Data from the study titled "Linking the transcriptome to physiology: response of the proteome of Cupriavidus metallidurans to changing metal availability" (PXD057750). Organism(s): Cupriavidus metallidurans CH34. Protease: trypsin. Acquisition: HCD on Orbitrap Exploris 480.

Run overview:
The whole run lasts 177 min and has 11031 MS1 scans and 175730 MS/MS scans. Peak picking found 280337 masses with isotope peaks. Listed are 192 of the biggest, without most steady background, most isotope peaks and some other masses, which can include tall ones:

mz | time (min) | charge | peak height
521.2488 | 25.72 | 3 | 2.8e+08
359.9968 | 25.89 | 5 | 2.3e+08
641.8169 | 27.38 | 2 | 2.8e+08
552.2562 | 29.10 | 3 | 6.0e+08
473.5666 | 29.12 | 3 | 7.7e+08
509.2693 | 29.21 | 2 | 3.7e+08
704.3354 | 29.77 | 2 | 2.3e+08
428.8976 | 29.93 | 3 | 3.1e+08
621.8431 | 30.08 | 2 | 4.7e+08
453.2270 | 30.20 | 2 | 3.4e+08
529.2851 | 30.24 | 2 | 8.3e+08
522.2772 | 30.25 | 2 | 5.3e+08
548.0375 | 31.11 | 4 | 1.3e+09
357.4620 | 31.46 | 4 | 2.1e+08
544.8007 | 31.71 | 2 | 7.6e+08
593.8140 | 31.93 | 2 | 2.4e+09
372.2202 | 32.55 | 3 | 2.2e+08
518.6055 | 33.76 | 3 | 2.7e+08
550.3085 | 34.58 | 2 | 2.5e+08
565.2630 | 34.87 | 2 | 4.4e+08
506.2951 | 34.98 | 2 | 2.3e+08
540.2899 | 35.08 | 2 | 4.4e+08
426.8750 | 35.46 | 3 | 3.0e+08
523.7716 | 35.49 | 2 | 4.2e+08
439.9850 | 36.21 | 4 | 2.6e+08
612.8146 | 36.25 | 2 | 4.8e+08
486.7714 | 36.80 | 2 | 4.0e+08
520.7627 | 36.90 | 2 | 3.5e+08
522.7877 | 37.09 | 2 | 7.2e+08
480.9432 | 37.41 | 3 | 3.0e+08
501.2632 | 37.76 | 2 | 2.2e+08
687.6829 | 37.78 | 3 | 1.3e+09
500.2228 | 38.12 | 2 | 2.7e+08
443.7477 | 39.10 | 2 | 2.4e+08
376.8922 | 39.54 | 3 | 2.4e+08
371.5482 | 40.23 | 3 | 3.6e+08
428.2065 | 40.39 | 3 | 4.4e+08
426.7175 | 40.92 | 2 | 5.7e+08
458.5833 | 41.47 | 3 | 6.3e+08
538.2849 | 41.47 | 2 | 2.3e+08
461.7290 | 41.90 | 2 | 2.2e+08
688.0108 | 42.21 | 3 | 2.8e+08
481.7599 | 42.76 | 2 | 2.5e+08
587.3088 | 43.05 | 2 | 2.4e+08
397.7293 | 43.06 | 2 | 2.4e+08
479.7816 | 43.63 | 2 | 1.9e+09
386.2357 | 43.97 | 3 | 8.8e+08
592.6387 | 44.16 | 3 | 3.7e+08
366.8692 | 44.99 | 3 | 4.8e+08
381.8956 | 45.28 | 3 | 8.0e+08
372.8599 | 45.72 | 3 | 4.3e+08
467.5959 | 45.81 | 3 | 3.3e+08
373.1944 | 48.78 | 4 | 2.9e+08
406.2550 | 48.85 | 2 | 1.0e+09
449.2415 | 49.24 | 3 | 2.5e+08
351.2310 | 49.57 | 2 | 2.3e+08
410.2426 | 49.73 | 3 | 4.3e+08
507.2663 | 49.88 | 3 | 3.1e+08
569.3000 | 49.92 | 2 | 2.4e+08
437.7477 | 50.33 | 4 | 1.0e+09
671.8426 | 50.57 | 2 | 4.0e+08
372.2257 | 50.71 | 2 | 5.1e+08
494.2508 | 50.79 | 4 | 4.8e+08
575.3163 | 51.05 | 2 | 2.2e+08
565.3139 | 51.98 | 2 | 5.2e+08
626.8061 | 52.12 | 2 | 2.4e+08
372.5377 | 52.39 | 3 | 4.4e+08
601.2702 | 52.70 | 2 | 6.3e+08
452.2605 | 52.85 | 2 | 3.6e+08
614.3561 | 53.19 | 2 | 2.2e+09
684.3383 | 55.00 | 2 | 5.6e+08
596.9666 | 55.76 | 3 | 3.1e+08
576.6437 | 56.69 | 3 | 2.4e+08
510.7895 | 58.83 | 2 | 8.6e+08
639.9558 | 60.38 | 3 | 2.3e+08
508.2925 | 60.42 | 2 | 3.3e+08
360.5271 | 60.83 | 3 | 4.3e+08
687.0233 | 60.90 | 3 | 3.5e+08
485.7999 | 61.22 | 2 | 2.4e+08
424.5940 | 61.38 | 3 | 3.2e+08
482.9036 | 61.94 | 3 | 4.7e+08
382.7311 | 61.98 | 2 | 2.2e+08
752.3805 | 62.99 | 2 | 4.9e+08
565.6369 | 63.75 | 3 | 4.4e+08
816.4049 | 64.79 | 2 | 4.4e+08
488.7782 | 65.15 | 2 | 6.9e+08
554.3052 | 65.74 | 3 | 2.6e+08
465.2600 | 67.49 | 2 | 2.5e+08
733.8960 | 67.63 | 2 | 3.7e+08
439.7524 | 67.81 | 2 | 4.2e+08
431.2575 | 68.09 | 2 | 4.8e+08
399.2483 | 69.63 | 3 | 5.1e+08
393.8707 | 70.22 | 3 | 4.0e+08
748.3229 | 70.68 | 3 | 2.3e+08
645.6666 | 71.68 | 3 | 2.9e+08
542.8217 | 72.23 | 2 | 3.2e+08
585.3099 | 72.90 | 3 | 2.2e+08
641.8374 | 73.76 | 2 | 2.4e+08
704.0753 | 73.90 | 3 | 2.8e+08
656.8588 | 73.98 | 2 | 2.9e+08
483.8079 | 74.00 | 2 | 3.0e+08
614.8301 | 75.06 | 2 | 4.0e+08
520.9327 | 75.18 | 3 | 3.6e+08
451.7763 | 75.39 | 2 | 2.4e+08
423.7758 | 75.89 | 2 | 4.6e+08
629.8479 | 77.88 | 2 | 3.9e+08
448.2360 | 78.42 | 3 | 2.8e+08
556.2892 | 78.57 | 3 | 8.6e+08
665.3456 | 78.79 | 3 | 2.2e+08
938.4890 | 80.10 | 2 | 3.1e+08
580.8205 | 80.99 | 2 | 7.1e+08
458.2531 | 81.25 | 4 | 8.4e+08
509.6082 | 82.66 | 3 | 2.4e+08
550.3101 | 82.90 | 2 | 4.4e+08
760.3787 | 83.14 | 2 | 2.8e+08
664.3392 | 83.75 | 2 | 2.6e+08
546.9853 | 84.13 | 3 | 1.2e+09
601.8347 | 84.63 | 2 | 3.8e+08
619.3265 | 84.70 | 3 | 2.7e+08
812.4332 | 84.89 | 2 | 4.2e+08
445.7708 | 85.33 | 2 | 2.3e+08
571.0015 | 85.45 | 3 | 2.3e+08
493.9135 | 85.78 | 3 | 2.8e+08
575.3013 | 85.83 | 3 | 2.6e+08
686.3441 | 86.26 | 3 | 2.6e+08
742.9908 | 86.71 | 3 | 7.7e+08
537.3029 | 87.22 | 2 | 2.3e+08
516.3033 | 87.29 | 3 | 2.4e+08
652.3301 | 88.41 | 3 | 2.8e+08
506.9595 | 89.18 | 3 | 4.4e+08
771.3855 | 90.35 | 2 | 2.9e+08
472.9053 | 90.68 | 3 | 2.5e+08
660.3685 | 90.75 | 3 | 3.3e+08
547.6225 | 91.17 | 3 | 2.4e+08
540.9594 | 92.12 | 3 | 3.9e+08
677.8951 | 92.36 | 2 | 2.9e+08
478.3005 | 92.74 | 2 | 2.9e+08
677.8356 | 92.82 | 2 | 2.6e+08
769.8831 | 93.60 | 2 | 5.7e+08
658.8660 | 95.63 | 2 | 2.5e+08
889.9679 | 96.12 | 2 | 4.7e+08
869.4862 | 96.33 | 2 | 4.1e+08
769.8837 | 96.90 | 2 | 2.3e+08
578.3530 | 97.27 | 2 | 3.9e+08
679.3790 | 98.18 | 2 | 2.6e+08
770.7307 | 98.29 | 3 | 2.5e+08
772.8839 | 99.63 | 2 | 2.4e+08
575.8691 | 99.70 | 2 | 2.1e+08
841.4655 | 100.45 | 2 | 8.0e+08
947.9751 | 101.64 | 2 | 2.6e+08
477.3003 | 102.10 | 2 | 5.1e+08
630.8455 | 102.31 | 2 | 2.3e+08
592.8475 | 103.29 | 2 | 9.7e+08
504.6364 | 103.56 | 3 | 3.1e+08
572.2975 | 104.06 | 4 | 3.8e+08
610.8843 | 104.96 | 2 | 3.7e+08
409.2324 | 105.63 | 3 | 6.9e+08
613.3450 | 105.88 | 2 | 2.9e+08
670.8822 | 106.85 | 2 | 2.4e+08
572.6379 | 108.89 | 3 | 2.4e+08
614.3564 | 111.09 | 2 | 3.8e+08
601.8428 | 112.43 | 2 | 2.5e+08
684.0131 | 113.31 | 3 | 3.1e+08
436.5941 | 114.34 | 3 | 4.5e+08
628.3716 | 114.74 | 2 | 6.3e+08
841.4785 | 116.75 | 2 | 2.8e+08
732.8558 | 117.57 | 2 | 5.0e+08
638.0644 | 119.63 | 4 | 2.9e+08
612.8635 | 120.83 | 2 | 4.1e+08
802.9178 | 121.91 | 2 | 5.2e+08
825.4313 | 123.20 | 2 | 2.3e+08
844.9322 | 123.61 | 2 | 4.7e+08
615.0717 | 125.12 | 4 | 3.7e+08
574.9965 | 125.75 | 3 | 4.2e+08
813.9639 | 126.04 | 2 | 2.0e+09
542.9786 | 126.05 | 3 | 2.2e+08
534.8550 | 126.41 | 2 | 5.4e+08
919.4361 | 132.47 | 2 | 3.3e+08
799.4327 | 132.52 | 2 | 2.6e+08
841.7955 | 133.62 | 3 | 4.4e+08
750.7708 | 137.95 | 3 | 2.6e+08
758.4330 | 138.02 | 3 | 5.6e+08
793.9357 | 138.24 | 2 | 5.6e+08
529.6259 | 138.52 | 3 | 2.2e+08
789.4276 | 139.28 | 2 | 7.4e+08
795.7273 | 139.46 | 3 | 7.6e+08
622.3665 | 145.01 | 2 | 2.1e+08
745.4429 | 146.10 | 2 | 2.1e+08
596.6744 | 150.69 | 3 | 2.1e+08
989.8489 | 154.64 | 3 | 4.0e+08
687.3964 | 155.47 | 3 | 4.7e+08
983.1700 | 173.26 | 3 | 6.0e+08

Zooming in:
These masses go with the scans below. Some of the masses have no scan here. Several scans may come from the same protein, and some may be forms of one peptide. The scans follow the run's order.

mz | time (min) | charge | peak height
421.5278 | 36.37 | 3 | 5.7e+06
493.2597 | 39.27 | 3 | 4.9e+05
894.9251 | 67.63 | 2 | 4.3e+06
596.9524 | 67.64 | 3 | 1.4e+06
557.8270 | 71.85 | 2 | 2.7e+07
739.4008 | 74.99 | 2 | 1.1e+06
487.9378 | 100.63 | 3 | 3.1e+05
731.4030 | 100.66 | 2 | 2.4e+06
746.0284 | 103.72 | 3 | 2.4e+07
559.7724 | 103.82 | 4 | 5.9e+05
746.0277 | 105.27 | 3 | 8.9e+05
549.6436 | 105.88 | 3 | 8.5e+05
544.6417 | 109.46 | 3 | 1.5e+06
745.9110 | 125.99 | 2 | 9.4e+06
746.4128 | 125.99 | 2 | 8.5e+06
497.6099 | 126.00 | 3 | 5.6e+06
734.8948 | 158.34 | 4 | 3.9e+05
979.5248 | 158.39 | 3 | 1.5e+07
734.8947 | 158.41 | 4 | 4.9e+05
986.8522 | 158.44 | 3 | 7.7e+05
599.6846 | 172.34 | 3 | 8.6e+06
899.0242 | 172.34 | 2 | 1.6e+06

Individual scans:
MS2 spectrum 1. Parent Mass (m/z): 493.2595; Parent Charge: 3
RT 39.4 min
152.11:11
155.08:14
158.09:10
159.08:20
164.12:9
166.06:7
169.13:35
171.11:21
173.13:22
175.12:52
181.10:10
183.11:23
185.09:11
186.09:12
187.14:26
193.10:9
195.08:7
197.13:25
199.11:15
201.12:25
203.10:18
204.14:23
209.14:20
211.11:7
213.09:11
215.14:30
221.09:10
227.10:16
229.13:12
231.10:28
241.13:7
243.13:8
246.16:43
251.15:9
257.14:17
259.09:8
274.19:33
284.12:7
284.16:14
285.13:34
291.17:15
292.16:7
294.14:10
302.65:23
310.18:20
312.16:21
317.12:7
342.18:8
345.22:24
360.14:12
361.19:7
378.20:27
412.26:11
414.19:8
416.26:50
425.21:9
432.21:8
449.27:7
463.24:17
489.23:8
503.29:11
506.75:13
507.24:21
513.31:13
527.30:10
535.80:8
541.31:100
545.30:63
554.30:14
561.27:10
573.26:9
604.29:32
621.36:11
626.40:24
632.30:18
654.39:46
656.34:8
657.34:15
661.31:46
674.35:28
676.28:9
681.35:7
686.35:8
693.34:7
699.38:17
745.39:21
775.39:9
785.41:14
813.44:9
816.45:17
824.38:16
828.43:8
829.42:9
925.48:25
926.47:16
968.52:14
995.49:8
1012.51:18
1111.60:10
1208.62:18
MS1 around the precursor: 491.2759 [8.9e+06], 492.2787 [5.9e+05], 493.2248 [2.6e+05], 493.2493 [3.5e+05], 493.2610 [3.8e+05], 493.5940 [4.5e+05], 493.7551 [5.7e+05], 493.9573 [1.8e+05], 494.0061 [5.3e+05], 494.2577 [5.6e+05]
Peptide: GRVVEIYGPESSGK [99%]
Protein: Protein RecA (recA, Q1LR74)
Peak identities: y(2) at 204.14 | y(3) at 291.17 | y(4) at 378.20 | y(5) at 507.24 | y(6) at 604.29 | y(6)^2 at 302.65 | y(7) at 661.31 | y(8) at 824.38 | b(4) at 412.26 | b(5) at 541.31 | b(6) at 654.39 | y(5)-18 at 489.23 | b(13)-18^2 at 657.34 | a(5) at 513.31 | a(6) at 626.40 | int(GPE) at 284.12
Likely co-fragmented peptide: TVVLPDGER, charge 2, m/z 493.27; its peaks: y(1) at 175.12 | b(2) at 201.12 | y(3) at 361.19 | y(5) at 573.26 | y(6) at 686.35 | y(7) at 785.41

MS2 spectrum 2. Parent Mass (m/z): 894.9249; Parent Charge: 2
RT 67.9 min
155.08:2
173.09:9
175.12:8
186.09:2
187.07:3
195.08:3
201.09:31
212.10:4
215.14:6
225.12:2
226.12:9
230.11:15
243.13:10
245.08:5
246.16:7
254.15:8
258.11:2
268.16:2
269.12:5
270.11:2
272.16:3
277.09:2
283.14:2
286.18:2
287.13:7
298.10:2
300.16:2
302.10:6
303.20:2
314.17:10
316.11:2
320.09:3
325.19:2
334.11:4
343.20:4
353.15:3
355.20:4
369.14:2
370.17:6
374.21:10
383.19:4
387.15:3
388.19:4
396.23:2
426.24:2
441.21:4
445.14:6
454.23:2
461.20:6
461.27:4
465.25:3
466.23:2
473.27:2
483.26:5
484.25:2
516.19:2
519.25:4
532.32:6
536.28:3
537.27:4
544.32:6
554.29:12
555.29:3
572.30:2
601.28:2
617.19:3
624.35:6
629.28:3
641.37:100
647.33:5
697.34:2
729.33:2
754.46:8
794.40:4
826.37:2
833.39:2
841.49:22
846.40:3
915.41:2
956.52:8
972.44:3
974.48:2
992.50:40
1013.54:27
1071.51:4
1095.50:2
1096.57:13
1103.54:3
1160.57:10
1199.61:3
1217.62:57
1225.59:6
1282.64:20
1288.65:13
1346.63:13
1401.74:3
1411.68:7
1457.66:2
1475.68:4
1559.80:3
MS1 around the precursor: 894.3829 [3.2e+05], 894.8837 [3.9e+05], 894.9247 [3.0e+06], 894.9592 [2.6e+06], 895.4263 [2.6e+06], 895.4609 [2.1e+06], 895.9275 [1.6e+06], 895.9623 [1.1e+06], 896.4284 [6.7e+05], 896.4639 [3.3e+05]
Peptide: AEIEGEM[Oxidation]GDSLPGLQAR [99%]
Protein: Protein RecA (recA, Q1LR74)
Peak identities: y(1) at 175.12 | y(2) at 246.16 | y(3) at 374.21 | y(5) at 544.32 | y(6) at 641.37 | y(7) at 754.46 | y(8) at 841.49 | y(9) at 956.52 | y(10) at 1013.54 | y(11) at 1160.57 | y(13) at 1346.63 | y(14) at 1475.68 | b(2) at 201.09 | b(3) at 314.17 | b(6) at 629.28 | y(6)-17 at 624.35 | y(11)-64 at 1096.57 | y(13)-64 at 1282.64 | y(14)-64 at 1411.68 | y(14)-18 at 1457.66 | y(14)-18^2 at 729.33 | a(2) at 173.09 | a(3) at 286.18 | int(PG) at 155.08 | int(EG) at 187.07 | int(EI-28) at 215.14 | int(EI-18) at 225.12 | int(EI) at 243.13 | int(LPG) at 268.16 | int(EM[Oxidation]) at 277.09 | int(EGE-18) at 298.10 | int(IEG) at 300.16 | int(EGE) at 316.11 | int(M[Oxidation]GD) at 320.09 | int(GEM[Oxidation]) at 334.11 | int(SLPG) at 355.20 | int(PGLQ) at 396.23
Likely co-fragmented peptide: TQGTLAPQPTFDASAGVK, charge 2, m/z 894.96; its peaks: b(2) at 230.11 | b(3) at 287.13 | y(3) at 303.20 | y(5) at 461.27 | b(6) at 572.30 | y(7) at 647.33 | y(8) at 794.40 | y(10) at 992.50 | y(12) at 1217.62 | y(13) at 1288.65 | y(14) at 1401.74 | y(16) at 1559.80

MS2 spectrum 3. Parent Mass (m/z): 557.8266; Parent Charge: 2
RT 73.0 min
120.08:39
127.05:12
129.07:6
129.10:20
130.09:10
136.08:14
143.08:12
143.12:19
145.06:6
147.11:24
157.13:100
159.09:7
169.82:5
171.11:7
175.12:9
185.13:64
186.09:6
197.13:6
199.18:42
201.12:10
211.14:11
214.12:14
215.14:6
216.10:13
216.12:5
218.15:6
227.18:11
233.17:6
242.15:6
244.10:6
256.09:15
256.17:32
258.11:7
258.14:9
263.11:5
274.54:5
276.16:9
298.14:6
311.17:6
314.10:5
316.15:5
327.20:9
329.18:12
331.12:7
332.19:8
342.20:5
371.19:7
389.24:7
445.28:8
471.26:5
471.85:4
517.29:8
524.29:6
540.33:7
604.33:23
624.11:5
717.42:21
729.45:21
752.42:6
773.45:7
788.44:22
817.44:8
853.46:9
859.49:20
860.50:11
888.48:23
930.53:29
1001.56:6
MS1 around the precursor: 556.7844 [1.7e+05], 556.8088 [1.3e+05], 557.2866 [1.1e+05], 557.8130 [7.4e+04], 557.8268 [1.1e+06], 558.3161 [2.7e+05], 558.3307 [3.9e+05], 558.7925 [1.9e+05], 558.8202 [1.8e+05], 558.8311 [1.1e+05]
Peptide: ALAAALSQIEK [99%]
Protein: Protein RecA (recA, Q1LR74)
Peak identities: y(1) at 147.11 | y(2) at 276.16 | y(3) at 389.24 | y(4) at 517.29 | y(5) at 604.33 | y(6) at 717.42 | y(7) at 788.44 | y(8) at 859.49 | y(9) at 930.53 | b(2) at 185.13 | b(3) at 256.17 | b(4) at 327.20 | y(1)-18 at 129.10 | y(1)-17 at 130.09 | y(2)-18 at 258.14 | a(2) at 157.13 | int(AA) at 143.08 | int(LS) at 201.12 | int(AAA) at 214.12 | int(SQ) at 216.10 | int(QI) at 242.15 | int(LSQ) at 329.18 | int(QIE) at 371.19

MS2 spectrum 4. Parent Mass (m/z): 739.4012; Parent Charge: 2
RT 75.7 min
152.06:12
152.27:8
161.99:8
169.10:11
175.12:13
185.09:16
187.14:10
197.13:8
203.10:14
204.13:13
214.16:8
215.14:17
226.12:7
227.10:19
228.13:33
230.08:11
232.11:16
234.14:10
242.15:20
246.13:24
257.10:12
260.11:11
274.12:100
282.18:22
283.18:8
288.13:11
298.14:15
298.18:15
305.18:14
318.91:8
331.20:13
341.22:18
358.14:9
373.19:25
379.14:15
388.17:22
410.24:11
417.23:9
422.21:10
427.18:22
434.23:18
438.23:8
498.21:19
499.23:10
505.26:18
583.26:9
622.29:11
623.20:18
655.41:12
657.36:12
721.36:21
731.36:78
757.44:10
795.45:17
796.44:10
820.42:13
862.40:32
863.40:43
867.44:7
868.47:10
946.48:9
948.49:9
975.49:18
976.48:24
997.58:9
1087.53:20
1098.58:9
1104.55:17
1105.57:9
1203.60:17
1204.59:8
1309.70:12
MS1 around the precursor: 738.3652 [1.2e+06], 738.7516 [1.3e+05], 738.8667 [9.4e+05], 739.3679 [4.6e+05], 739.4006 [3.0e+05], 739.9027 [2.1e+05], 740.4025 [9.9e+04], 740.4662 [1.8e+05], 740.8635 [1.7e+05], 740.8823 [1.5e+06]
Peptide: TTLTLQVVAEM[Oxidation]QK [90%]
Protein: Protein RecA (recA, Q1LR74)
Peak identities: y(3) at 422.21 | y(5) at 622.29 | y(6) at 721.36 | y(7) at 820.42 | y(8) at 948.49 | b(2) at 203.10 | b(4) at 417.23 | b(7) at 757.44 | b(11) at 1203.60 | y(6)-64 at 657.36 | b(2)-18 at 185.09 | b(3)-18 at 298.18
Likely co-fragmented peptide: LC[Carbamidomethyl]VQIMPEAEASK, charge 2, m/z 738.37; its peaks: y(2) at 234.14 | b(2) at 274.12 | y(3) at 305.18 | b(3) at 373.19 | y(4) at 434.23 | y(5) at 505.26 | y(7) at 731.36 | y(8) at 862.40 | y(9) at 975.49

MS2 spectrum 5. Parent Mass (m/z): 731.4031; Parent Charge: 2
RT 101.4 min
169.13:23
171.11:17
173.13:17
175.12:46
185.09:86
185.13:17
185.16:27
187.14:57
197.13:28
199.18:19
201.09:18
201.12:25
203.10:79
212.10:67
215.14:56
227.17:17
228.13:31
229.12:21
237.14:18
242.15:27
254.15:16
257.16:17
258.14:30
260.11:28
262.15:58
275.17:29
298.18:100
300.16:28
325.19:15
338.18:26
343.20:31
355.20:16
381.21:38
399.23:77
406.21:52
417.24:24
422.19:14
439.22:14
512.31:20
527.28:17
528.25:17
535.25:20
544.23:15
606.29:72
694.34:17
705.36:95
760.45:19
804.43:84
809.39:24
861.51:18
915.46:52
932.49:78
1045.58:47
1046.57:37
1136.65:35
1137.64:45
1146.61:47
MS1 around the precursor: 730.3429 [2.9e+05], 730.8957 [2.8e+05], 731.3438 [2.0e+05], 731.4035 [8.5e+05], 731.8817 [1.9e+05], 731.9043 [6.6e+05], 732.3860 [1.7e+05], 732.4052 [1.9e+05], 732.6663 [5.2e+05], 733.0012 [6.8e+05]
Against scan 4, this peptide measures about 16.00 Da lighter. The peaks in common include that scan's b(2) and b(4). Moved by the same mass: that scan's y(3) to 406.21, y(5) to 606.29, y(6) to 705.36, y(7) to 804.43, y(8) to 932.49.
Peptide: TTLTLQVVAEMQK [99%]
Protein: Protein RecA (recA, Q1LR74)
Peak identities: y(2) at 275.17 | y(3) at 406.21 | y(4) at 535.25 | y(5) at 606.29 | y(6) at 705.36 | y(7) at 804.43 | y(8) at 932.49 | y(9) at 1045.58 | y(10) at 1146.61 | b(2) at 203.10 | b(4) at 417.24 | y(2)-18 at 257.16 | y(2)-17 at 258.14 | y(8)-17 at 915.46 | b(2)-18 at 185.09 | b(3)-18 at 298.18 | b(4)-18 at 399.23 | b(5)-18 at 512.31 | int(VA) at 171.11 | int(TL-28) at 187.14 | int(TL-18) at 197.13 | int(AE) at 201.09 | int(TL) at 215.14 | int(QV) at 228.13 | int(LQ) at 242.15 | int(MQ) at 260.11 | int(VAE) at 300.16 | int(TLQ-18) at 325.19 | int(TLQ) at 343.20

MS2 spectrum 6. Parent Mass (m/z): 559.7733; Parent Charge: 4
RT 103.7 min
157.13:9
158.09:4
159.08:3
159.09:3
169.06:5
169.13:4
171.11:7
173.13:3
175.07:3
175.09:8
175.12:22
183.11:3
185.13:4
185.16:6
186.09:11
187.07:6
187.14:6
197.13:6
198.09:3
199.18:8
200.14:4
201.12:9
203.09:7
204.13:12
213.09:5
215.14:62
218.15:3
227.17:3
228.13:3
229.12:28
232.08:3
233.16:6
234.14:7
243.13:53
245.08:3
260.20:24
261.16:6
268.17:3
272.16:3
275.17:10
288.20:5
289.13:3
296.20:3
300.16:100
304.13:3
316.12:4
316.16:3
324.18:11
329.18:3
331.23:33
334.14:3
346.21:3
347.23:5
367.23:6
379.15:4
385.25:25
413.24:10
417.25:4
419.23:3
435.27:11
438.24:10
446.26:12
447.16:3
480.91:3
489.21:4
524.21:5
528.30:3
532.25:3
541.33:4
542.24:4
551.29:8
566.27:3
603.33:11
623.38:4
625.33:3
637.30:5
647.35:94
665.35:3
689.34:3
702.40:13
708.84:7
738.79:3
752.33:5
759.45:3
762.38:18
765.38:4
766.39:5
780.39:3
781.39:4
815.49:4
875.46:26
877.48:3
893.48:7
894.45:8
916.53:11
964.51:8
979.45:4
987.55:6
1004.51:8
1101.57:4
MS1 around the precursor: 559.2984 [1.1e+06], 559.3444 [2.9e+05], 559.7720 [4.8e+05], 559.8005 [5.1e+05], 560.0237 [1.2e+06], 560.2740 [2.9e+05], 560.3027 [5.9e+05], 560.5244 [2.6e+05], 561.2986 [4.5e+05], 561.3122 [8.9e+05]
Peptide: LGGTC[Carbamidomethyl]AFIDAEHALDVQYAGK [99%]
Protein: Protein RecA (recA, Q1LR74)
Peak identities: y(2) at 204.13 | y(3) at 275.17 | y(4) at 438.24 | y(7) at 780.39 | y(8) at 893.48 | y(9) at 964.51 | y(10) at 1101.57 | y(10)^2 at 551.29 | y(13)^2 at 708.84 | y(14)^2 at 765.38 | y(19)^3 at 689.34 | b(2) at 171.11 | b(3) at 228.13 | b(4) at 329.18 | b(5) at 489.21 | y(7)-18 at 762.38 | y(8)-18 at 875.46 | b(6)-18 at 542.24 | a(3) at 200.14

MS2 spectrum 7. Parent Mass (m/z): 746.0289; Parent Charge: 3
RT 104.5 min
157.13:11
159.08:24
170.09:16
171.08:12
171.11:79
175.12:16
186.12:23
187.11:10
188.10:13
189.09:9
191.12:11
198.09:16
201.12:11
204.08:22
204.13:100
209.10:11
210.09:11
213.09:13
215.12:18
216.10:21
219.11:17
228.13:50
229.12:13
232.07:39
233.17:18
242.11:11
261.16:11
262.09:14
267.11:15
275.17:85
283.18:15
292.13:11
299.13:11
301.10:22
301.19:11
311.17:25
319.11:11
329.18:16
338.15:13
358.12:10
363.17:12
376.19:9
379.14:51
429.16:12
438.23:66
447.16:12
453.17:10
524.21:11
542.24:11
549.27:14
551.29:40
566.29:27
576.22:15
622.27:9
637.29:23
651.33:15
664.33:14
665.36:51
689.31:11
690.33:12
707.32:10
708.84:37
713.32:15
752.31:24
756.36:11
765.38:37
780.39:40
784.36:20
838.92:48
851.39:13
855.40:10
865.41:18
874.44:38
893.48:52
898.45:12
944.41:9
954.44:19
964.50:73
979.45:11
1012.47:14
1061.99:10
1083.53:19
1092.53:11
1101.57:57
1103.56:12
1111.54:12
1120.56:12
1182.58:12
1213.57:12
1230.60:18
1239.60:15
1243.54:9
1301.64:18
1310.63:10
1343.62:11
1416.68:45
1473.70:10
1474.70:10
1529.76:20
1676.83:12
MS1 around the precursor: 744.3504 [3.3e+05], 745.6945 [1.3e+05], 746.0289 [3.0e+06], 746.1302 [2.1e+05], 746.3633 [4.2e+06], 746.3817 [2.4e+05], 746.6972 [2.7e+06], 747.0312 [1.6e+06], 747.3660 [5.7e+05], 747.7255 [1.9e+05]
Same neutral mass as scan 6, in a different charge state. Recurring here: scan 6's y(4), y(7), y(8), y(9), y(10), y(10)^2, y(13)^2 and y(14)^2.
Peptide: LGGTC[Carbamidomethyl]AFIDAEHALDVQYAGK [99%]
Protein: Protein RecA (recA, Q1LR74)
Peak identities: y(2) at 204.13 | y(3) at 275.17 | y(4) at 438.23 | y(5) at 566.29 | y(6) at 665.36 | y(7) at 780.39 | y(8) at 893.48 | y(9) at 964.50 | y(10) at 1101.57 | y(10)^2 at 551.29 | y(11) at 1230.60 | y(12) at 1301.64 | y(12)^2 at 651.33 | y(13) at 1416.68 | y(13)^2 at 708.84 | y(14) at 1529.76 | y(14)^2 at 765.38 | y(15) at 1676.83 | y(15)^2 at 838.92 | y(16)^2 at 874.44 | y(17)^2 at 954.44 | y(20)^2 at 1061.99 | b(2) at 171.11 | b(3) at 228.13 | b(4) at 329.18 | b(7) at 707.32 | b(13) at 1343.62 | y(2)-18 at 186.12 | y(2)-17 at 187.11 | y(5)-17 at 549.27 | y(11)-17 at 1213.57 | b(4)-18 at 311.17 | b(6)-18 at 542.24 | b(7)-18 at 689.31 | a(4) at 301.19 | int(GT) at 159.08 | int(AF-28) at 191.12 | int(GGT-18) at 198.09 | int(ID-28) at 201.12 | int(C[Carbamidomethyl]A-28) at 204.08 | int(HA) at 209.10 | int(GGT) at 216.10 | int(AF) at 219.11 | int(ID) at 229.12 | int(C[Carbamidomethyl]A) at 232.07 | int(FI-28) at 233.17 | int(FI) at 261.16 | int(TC[Carbamidomethyl]) at 262.09 | int(EH) at 267.11 | int(QY) at 292.13 | int(GTC[Carbamidomethyl]-18) at 301.10 | int(GTC[Carbamidomethyl]) at 319.11 | int(AEH) at 338.15 | int(QYA) at 363.17 | int(FID) at 376.19 | int(C[Carbamidomethyl]AF) at 379.14 | int(DAEH) at 453.17

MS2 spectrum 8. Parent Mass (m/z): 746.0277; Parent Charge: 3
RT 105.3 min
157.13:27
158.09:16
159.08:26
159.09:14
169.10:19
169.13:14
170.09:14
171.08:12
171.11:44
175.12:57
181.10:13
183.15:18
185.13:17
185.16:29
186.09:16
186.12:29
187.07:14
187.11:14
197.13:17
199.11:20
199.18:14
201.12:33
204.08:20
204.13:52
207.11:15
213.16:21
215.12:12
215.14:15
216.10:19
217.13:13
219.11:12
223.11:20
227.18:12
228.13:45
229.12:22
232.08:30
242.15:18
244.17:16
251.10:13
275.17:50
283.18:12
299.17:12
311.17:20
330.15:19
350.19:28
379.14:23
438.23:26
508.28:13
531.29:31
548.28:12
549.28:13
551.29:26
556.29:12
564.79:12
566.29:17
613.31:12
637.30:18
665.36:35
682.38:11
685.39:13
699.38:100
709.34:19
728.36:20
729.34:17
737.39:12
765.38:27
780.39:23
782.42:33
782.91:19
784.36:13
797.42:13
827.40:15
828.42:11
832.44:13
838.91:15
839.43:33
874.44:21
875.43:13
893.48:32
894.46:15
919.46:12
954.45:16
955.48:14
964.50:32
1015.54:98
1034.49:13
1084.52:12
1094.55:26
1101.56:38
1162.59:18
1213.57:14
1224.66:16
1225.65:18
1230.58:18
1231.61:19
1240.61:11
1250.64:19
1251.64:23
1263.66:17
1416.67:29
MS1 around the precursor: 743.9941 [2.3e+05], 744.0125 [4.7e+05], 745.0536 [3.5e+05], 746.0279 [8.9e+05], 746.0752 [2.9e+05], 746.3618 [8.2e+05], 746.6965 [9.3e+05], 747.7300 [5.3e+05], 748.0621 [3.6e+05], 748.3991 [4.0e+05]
The same neutral mass as scan 6, in a different charge state, but 2 min later. Recurring here: that scan's y(3), y(4), y(7), y(8), y(9), y(10), y(10)^2 and y(14)^2.
Peptide: LGGTC[Carbamidomethyl]AFIDAEHALDVQYAGK [99%]
Protein: Protein RecA (recA, Q1LR74)
Peak identities: y(2) at 204.13 | y(3) at 275.17 | y(4) at 438.23 | y(5) at 566.29 | y(6) at 665.36 | y(7) at 780.39 | y(8) at 893.48 | y(9) at 964.50 | y(10) at 1101.56 | y(10)^2 at 551.29 | y(13) at 1416.67 | y(14)^2 at 765.38 | y(15)^2 at 838.91 | y(16)^2 at 874.44 | y(17)^2 at 954.45 | b(2) at 171.11 | b(3) at 228.13 | y(2)-18 at 186.12 | y(2)-17 at 187.11 | y(5)-17 at 549.28 | y(10)-17 at 1084.52 | y(11)-17 at 1213.57 | b(4)-18 at 311.17 | int(GGT) at 216.10 | int(C[Carbamidomethyl]AF) at 379.14

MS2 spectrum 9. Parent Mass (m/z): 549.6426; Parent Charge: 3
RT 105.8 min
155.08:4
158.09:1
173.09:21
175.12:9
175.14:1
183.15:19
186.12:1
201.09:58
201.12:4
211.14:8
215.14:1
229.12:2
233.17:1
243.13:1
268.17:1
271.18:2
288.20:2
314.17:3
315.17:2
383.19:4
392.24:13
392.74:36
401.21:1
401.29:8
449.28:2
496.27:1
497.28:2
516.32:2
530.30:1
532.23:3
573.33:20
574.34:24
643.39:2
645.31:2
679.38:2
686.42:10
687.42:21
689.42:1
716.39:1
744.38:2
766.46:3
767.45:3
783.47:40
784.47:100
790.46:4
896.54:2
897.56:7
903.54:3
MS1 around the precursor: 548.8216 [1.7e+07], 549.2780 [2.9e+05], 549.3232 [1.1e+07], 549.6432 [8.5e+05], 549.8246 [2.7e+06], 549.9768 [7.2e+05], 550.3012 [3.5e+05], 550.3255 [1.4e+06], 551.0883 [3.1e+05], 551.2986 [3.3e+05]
Peptide: RTNC[Carbamidomethyl]LVIFINQIR [90%]
Protein: Protein RecA (recA, Q1LR74)
Peak identities: y(1) at 175.12 | y(2) at 288.20 | y(4) at 530.30 | y(5) at 643.39 | y(6) at 790.46 | y(7) at 903.54 | b(4) at 532.23 | b(5) at 645.31 | b(6) at 744.38 | y(1)-17 at 158.09 | y(2)-17 at 271.18 | a(6) at 716.39
Likely co-fragmented peptide: AEIPLGDILR, charge 2, m/z 548.82; its peaks: b(2) at 201.09 | b(3) at 314.17 | y(3) at 401.29 | y(5) at 573.33 | y(6) at 686.42 | y(7) at 783.47

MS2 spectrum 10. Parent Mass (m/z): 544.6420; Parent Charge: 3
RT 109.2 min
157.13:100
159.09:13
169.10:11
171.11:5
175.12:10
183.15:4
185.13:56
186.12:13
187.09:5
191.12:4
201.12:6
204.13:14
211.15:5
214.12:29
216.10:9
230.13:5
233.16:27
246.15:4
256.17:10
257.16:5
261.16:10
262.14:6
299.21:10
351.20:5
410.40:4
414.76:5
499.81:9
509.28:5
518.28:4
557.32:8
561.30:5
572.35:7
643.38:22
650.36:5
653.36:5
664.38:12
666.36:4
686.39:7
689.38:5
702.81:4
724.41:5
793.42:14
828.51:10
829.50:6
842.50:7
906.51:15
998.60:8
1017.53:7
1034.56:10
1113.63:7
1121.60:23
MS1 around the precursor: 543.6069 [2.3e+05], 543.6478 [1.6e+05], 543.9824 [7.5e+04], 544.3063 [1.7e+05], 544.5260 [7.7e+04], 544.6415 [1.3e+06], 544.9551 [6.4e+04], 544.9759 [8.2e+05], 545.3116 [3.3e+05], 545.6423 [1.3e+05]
Compared with scan 3, the neutral mass is about 517.27 Da heavier. Shared peaks include scan 3's b(2) and b(3). Moved by the same mass: scan 3's y(1) to 664.38 (y(5) here), y(2) to 793.42 (y(6) here), y(3) to 906.51 (y(7) here), y(4) to 1034.56 (y(8) here), y(5) to 1121.60 (y(9) here).
Peptide: ALAAALSQIEK[Carbamidomethyl]QFGK [70%]
Protein: Protein RecA (recA, Q1LR74), if the peptide is right
Peak identities: y(2) at 204.13 | y(3) at 351.20 | y(5) at 664.38 | y(6) at 793.42 | y(7) at 906.51 | y(8) at 1034.56 | y(9) at 1121.60 | y(9)^2 at 561.30 | y(11)^2 at 653.36 | y(13)^2 at 724.41 | b(2) at 185.13 | b(3) at 256.17 | y(2)-18 at 186.12 | y(8)-17 at 1017.53 | y(8)-17^2 at 509.28 | a(2) at 157.13 | int(LS) at 201.12 | int(AAA) at 214.12 | int(SQ) at 216.10

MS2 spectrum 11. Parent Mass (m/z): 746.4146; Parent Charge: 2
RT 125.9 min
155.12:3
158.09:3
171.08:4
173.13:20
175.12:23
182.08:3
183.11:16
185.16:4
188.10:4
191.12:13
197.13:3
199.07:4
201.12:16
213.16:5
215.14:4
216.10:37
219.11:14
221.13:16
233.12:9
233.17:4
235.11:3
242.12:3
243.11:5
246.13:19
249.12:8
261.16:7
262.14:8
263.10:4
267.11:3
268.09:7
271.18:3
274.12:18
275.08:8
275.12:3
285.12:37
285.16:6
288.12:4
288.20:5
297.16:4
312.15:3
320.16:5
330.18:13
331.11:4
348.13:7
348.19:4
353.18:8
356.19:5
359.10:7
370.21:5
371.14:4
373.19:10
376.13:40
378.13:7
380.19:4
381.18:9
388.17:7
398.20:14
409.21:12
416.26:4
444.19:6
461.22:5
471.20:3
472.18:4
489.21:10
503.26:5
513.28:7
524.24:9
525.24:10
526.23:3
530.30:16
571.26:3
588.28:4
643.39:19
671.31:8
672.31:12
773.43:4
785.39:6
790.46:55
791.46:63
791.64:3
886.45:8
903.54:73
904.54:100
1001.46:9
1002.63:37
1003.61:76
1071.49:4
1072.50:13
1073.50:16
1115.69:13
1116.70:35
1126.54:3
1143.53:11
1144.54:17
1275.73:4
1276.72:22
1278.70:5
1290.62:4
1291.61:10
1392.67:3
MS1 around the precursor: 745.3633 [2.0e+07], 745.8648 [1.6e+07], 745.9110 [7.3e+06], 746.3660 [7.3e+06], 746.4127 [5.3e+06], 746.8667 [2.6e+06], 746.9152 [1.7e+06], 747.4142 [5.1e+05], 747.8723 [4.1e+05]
Peptide: TNC[Carbamidomethyl]LVIFINQIR selected as M+1 [99%]
Protein: Protein RecA (recA, Q1LR74)
Peak identities: y(1) at 175.12 | y(2) at 288.20 | y(3) at 416.26 | y(4) at 530.30 | y(5) at 643.39 | y(6) at 790.46 | y(7) at 903.54 | y(9) at 1115.69 | y(10) at 1275.73 | b(2) at 216.10 | b(3) at 376.13 | b(4) at 489.21 | b(5) at 588.28 | y(1)-17 at 158.09 | y(2)-17 at 271.18 | y(4)-17 at 513.28 | y(6)-17 at 773.43 | b(2)-17 at 199.07 | b(3)-17 at 359.10 | b(4)-18 at 471.20 | b(4)-17 at 472.18 | b(5)-17 at 571.26 | a(2) at 188.10 | a(3) at 348.13 | a(4) at 461.22 | int(INQ) at 356.19 | int(NC[Carbamidomethyl]L) at 388.17 | int(FINQ) at 503.26 | y(6)+i at 791.46 | y(7)+i at 904.54 | y(9)+i at 1116.70 | y(10)+i at 1276.72

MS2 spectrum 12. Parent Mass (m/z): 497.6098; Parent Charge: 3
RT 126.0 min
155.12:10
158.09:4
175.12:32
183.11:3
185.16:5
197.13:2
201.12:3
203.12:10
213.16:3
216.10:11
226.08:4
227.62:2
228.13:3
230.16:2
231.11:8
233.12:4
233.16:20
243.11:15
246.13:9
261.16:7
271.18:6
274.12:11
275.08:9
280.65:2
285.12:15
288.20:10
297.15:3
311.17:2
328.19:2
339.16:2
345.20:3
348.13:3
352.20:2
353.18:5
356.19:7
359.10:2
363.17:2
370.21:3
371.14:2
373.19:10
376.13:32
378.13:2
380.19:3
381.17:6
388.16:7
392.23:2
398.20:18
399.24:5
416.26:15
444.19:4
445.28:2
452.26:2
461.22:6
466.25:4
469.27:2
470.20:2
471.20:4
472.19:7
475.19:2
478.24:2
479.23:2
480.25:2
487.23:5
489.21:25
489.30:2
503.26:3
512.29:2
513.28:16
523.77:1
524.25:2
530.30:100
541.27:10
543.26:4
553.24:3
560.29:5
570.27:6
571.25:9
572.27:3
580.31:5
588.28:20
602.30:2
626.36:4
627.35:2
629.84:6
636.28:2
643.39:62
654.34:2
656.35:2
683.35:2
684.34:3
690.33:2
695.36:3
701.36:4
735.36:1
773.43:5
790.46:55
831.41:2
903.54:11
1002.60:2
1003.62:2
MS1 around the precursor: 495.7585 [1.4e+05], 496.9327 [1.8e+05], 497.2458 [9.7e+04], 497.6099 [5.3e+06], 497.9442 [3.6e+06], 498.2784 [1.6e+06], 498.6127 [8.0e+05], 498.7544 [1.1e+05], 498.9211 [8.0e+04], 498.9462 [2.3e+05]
Against scan 9, this peptide measures about 156.10 Da lighter. Recurring here: that scan's y(1), y(2), y(4), y(5), y(6) and y(7). Shifted by that mass: scan 9's b(4) to 376.13 (b(3) here), b(5) to 489.21 (b(4) here), b(6) to 588.28 (b(5) here).
Peptide: TNC[Carbamidomethyl]LVIFINQIR [99%]
Protein: Protein RecA (recA, Q1LR74)
Peak identities: y(1) at 175.12 | y(2) at 288.20 | y(3) at 416.26 | y(4) at 530.30 | y(5) at 643.39 | y(6) at 790.46 | y(7) at 903.54 | b(2) at 216.10 | b(3) at 376.13 | b(4) at 489.21 | b(5) at 588.28 | b(6) at 701.36 | y(1)-17 at 158.09 | y(2)-17 at 271.18 | y(4)-17 at 513.28 | y(5)-17 at 626.36 | y(6)-17 at 773.43 | b(3)-17 at 359.10 | b(4)-18 at 471.20 | b(4)-17 at 472.19 | b(5)-18 at 570.27 | b(5)-17 at 571.25 | b(6)-18 at 683.35 | b(6)-17 at 684.34 | b(7)-17 at 831.41 | a(3) at 348.13 | a(4) at 461.22 | a(5) at 560.29 | int(LV-28) at 185.16 | int(LV) at 213.16 | int(IN) at 228.13 | int(IF-28) at 233.16 | int(NQ) at 243.11 | int(C[Carbamidomethyl]L-28) at 246.13 | int(IF) at 261.16 | int(C[Carbamidomethyl]L) at 274.12 | int(NC[Carbamidomethyl]) at 275.08 | int(INQ) at 356.19 | int(C[Carbamidomethyl]LV) at 373.19 | int(NC[Carbamidomethyl]L) at 388.16 | int(NC[Carbamidomethyl]LV) at 487.23 | int(FINQ) at 503.26

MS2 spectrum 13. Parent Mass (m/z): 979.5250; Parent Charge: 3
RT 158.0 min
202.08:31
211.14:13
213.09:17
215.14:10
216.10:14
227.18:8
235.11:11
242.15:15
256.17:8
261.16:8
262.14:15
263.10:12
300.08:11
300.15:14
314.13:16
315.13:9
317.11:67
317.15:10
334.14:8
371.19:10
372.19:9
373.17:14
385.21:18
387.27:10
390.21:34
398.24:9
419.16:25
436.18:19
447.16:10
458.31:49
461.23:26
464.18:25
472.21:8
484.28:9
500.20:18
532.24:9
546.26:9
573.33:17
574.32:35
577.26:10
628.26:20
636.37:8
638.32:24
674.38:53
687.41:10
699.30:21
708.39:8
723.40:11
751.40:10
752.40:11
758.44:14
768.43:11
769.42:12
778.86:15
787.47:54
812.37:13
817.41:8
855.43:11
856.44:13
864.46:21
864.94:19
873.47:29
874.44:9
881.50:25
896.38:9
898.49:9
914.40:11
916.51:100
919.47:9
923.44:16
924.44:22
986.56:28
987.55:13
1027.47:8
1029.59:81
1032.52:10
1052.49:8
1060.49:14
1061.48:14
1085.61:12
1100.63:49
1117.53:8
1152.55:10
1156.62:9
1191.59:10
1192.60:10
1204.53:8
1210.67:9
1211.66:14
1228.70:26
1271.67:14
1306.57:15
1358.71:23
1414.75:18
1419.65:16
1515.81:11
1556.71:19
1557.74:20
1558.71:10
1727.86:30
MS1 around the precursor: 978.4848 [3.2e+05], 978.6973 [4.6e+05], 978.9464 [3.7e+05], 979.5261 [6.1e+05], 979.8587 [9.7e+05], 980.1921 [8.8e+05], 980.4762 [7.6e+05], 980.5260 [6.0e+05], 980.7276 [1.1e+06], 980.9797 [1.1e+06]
Peptide: LGVDVGNLLISQPDTGEQALEITDALVR [99%]
Protein: Protein RecA (recA, Q1LR74)
Peak identities: y(3) at 387.27 | y(4) at 458.31 | y(5) at 573.33 | y(6) at 674.38 | y(7) at 787.47 | y(8) at 916.51 | y(9) at 1029.59 | y(10) at 1100.63 | y(11) at 1228.70 | y(13) at 1414.75 | y(14) at 1515.81 | y(16) at 1727.86 | b(4) at 385.21 | b(5) at 484.28 | b(8) at 768.43 | b(9) at 881.50 | y(8)-18 at 898.49 | y(11)-18 at 1210.67 | y(11)-17 at 1211.66 | y(16)-18^2 at 855.43 | y(17)-18^2 at 919.47 | b(7)-17 at 638.32 | b(8)-17 at 751.40 | int(DAL) at 300.15 | int(PDT) at 314.13 | int(GEQ) at 315.13 | int(GVDV) at 371.19 | int(GNLL) at 398.24 | int(PDTGE) at 500.20
Likely co-fragmented peptide: SVFDLAALGEYTIHLDC[Carbamidomethyl]DVLQADGGTR, charge 3, m/z 979.48; its peaks: y(4) at 390.21 | y(8) at 817.41 | y(12) at 1306.57 | y(13) at 1419.65 | y(14) at 1556.71

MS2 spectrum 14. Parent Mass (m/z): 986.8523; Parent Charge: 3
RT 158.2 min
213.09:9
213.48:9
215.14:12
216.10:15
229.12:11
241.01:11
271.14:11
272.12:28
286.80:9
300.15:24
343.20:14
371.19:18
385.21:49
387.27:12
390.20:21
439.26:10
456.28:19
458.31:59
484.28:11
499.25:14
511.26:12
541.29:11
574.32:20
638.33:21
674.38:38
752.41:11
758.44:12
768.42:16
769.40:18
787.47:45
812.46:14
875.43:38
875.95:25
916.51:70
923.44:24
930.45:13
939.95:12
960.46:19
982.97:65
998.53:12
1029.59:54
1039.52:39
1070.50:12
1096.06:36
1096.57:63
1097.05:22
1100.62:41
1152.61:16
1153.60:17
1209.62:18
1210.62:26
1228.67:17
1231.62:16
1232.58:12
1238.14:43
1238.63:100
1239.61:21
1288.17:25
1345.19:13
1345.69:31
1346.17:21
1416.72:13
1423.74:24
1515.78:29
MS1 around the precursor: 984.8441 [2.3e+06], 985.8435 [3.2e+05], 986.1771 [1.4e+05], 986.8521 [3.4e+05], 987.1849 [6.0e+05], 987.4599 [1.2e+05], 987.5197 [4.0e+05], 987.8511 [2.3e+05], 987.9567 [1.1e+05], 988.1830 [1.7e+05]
Compared with scan 13, this peptide measures about 21.98 Da heavier. Shared peaks include that scan's y(4), y(6), y(7), y(8), y(9), y(10), y(11) and y(14).
Peptide: LGVDVGNLLISQPDTGEQALEITDALVR + a sodium ion in place of a proton (+21.982 Da) (site open) [90%]
Protein: Protein RecA (recA, Q1LR74)
Peak identities: y(3) at 387.27 | y(4) at 458.31 | y(6) at 674.38 | y(7) at 787.47 | y(8) at 916.51 | y(9) at 1029.59 | y(10) at 1100.62 | y(11) at 1228.67 | y(14) at 1515.78 | y(16)^2 at 875.43 | y(18)^2 at 982.97 | y(19)^2 at 1039.52 | y(20)^2 at 1096.06 | y(21)^2 at 1152.61 | y(22)^2 at 1209.62 | y(23)^2 at 1238.14 | y(25)^2 at 1345.19 | b(4) at 385.21 | b(5) at 484.28 | b(8) at 768.42 | y(17)-18^2 at 930.45 | a(5) at 456.28 | int(IT) at 215.14 | int(SQ) at 216.10 | int(VGN) at 271.14 | int(GVD) at 272.12 | int(DAL) at 300.15 | int(GVDV) at 371.19 | y(20)^2+i at 1096.57 | y(25)^2+i at 1345.69

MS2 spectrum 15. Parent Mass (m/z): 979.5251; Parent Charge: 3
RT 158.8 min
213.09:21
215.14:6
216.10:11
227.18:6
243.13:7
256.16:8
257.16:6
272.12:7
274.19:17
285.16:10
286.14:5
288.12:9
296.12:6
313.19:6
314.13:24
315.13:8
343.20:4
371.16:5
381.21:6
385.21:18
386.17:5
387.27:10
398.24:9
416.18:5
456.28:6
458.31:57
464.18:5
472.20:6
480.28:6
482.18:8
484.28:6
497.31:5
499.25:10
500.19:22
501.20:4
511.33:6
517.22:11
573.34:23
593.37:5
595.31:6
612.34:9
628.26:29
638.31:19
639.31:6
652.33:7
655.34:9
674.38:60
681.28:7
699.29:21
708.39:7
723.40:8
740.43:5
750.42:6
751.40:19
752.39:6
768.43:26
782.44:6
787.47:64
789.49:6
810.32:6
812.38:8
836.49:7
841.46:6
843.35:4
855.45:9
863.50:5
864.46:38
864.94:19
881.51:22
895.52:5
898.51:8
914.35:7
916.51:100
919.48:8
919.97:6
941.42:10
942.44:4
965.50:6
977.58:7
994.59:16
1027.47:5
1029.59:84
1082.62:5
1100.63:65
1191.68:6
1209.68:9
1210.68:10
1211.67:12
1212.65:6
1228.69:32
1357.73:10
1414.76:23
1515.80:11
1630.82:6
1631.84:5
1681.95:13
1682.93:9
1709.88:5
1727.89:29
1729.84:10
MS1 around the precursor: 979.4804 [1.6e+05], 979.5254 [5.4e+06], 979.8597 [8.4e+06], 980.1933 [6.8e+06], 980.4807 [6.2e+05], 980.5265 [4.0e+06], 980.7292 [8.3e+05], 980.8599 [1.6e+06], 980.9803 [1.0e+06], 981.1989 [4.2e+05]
Same precursor as scan 13. The peaks in common include scan 13's y(7), y(8), y(9), y(10), y(11), y(13), y(14) and y(16).
Peptide: LGVDVGNLLISQPDTGEQALEITDALVR [99%]
Protein: Protein RecA (recA, Q1LR74)
Peak identities: y(2) at 274.19 | y(3) at 387.27 | y(4) at 458.31 | y(5) at 573.34 | y(6) at 674.38 | y(7) at 787.47 | y(8) at 916.51 | y(9) at 1029.59 | y(10) at 1100.63 | y(11) at 1228.69 | y(12) at 1357.73 | y(13) at 1414.76 | y(14) at 1515.80 | y(15) at 1630.82 | y(16) at 1727.89 | b(4) at 385.21 | b(5) at 484.28 | b(7) at 655.34 | b(8) at 768.43 | b(9) at 881.51 | b(10) at 994.59 | b(12) at 1209.68 | y(2)-17 at 257.16 | y(8)-18 at 898.51 | y(10)-18 at 1082.62 | y(11)-18 at 1210.68 | y(11)-17 at 1211.67 | y(16)-18 at 1709.88 | y(16)-18^2 at 855.45 | y(17)-18^2 at 919.48 | y(17)-17^2 at 919.97 | b(7)-17 at 638.31 | b(8)-18 at 750.42 | b(8)-17 at 751.40 | b(9)-18 at 863.50 | b(10)-17 at 977.58 | b(12)-18 at 1191.68 | a(5) at 456.28 | a(8) at 740.43 | int(PD) at 213.09 | int(IT) at 215.14 | int(SQ) at 216.10 | int(LL) at 227.18 | int(LE) at 243.13 | int(GVD) at 272.12 | int(GNL) at 285.16 | int(TGE) at 288.12 | int(PDT-18) at 296.12 | int(QAL) at 313.19 | int(PDT) at 314.13 | int(PDTG) at 371.16 | int(DVGN) at 386.17 | int(GNLL) at 398.24 | int(TGEQ) at 416.18 | int(PDTGEQ) at 628.26

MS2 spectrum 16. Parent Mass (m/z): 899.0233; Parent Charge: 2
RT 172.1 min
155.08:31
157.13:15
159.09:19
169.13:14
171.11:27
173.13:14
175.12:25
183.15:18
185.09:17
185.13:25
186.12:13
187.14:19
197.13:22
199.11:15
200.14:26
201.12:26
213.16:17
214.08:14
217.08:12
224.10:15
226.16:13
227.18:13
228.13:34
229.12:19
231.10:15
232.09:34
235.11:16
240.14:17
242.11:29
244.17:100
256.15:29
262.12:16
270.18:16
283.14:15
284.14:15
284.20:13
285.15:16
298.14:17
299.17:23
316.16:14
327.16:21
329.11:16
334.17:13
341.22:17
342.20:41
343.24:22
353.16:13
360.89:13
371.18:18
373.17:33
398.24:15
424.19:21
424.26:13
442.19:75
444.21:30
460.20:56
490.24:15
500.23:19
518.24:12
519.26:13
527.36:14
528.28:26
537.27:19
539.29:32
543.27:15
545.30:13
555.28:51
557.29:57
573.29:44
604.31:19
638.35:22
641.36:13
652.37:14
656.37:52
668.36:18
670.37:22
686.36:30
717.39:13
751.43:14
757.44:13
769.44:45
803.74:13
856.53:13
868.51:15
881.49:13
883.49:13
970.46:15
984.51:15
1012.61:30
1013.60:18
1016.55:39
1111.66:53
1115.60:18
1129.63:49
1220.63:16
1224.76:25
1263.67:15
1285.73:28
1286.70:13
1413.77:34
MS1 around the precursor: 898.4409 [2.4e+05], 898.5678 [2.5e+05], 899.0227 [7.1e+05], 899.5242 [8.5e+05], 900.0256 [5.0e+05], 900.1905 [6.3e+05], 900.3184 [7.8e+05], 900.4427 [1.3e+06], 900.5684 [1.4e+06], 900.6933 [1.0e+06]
Peptide: SGSIDLIVIDSVAALVPK [90%]
Protein: Protein RecA (recA, Q1LR74)
Peak identities: y(2) at 244.17 | y(3) at 343.24 | y(5) at 527.36 | y(10) at 1012.61 | y(11) at 1111.66 | y(12) at 1224.76 | b(3) at 232.09 | b(5) at 460.20 | b(6) at 573.29 | b(7) at 686.36 | y(2)-18 at 226.16 | b(3)-18 at 214.08 | b(4)-18 at 327.16 | b(5)-18 at 442.19 | b(6)-18 at 555.28 | b(7)-18 at 668.36 | a(6) at 545.30 | int(IDL) at 342.20 | int(GSID) at 373.17

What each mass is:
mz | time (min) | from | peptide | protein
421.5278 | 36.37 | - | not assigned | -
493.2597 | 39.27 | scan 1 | GRVVEIYGPESSGK | recA
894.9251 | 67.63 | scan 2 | AEIEGEM[Oxidation]GDSLPGLQAR | recA
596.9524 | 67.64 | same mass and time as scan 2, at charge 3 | AEIEGEM[Oxidation]GDSLPGLQAR | recA
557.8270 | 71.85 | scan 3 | ALAAALSQIEK | recA
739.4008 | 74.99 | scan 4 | TTLTLQVVAEM[Oxidation]QK | recA
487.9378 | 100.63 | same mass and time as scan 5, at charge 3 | TTLTLQVVAEMQK | recA
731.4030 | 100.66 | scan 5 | TTLTLQVVAEMQK | recA
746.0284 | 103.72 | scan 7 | LGGTC[Carbamidomethyl]AFIDAEHALDVQYAGK | recA
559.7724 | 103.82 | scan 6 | LGGTC[Carbamidomethyl]AFIDAEHALDVQYAGK | recA
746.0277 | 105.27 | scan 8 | LGGTC[Carbamidomethyl]AFIDAEHALDVQYAGK | recA
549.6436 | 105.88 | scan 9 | RTNC[Carbamidomethyl]LVIFINQIR | recA
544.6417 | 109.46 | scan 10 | ALAAALSQIEK[Carbamidomethyl]QFGK (uncertain) | recA, if the peptide is right
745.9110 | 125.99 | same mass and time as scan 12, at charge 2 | TNC[Carbamidomethyl]LVIFINQIR | recA
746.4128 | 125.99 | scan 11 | TNC[Carbamidomethyl]LVIFINQIR selected as M+1 | recA
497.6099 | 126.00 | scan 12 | TNC[Carbamidomethyl]LVIFINQIR | recA
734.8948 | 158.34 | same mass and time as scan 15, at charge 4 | LGVDVGNLLISQPDTGEQALEITDALVR | recA
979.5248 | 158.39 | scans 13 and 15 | LGVDVGNLLISQPDTGEQALEITDALVR | recA
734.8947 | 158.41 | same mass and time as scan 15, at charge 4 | LGVDVGNLLISQPDTGEQALEITDALVR | recA
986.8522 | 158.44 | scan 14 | LGVDVGNLLISQPDTGEQALEITDALVR with a sodium ion in place of a proton (+21.982 Da) (unlocalised) | recA
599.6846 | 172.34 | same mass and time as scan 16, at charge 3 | SGSIDLIVIDSVAALVPK | recA
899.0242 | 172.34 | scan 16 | SGSIDLIVIDSVAALVPK | recA

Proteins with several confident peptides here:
- Scans 1, 2, 3, 4, 5, 6, 7, 8, 9, 11, 12, 13, 14, 15 and 16: 9 peptides of Protein RecA (recA, Q1LR74). These scans cover residues 17-27, 68-178 and 193-205 of its 353 residues. Scan 10 may belong here too.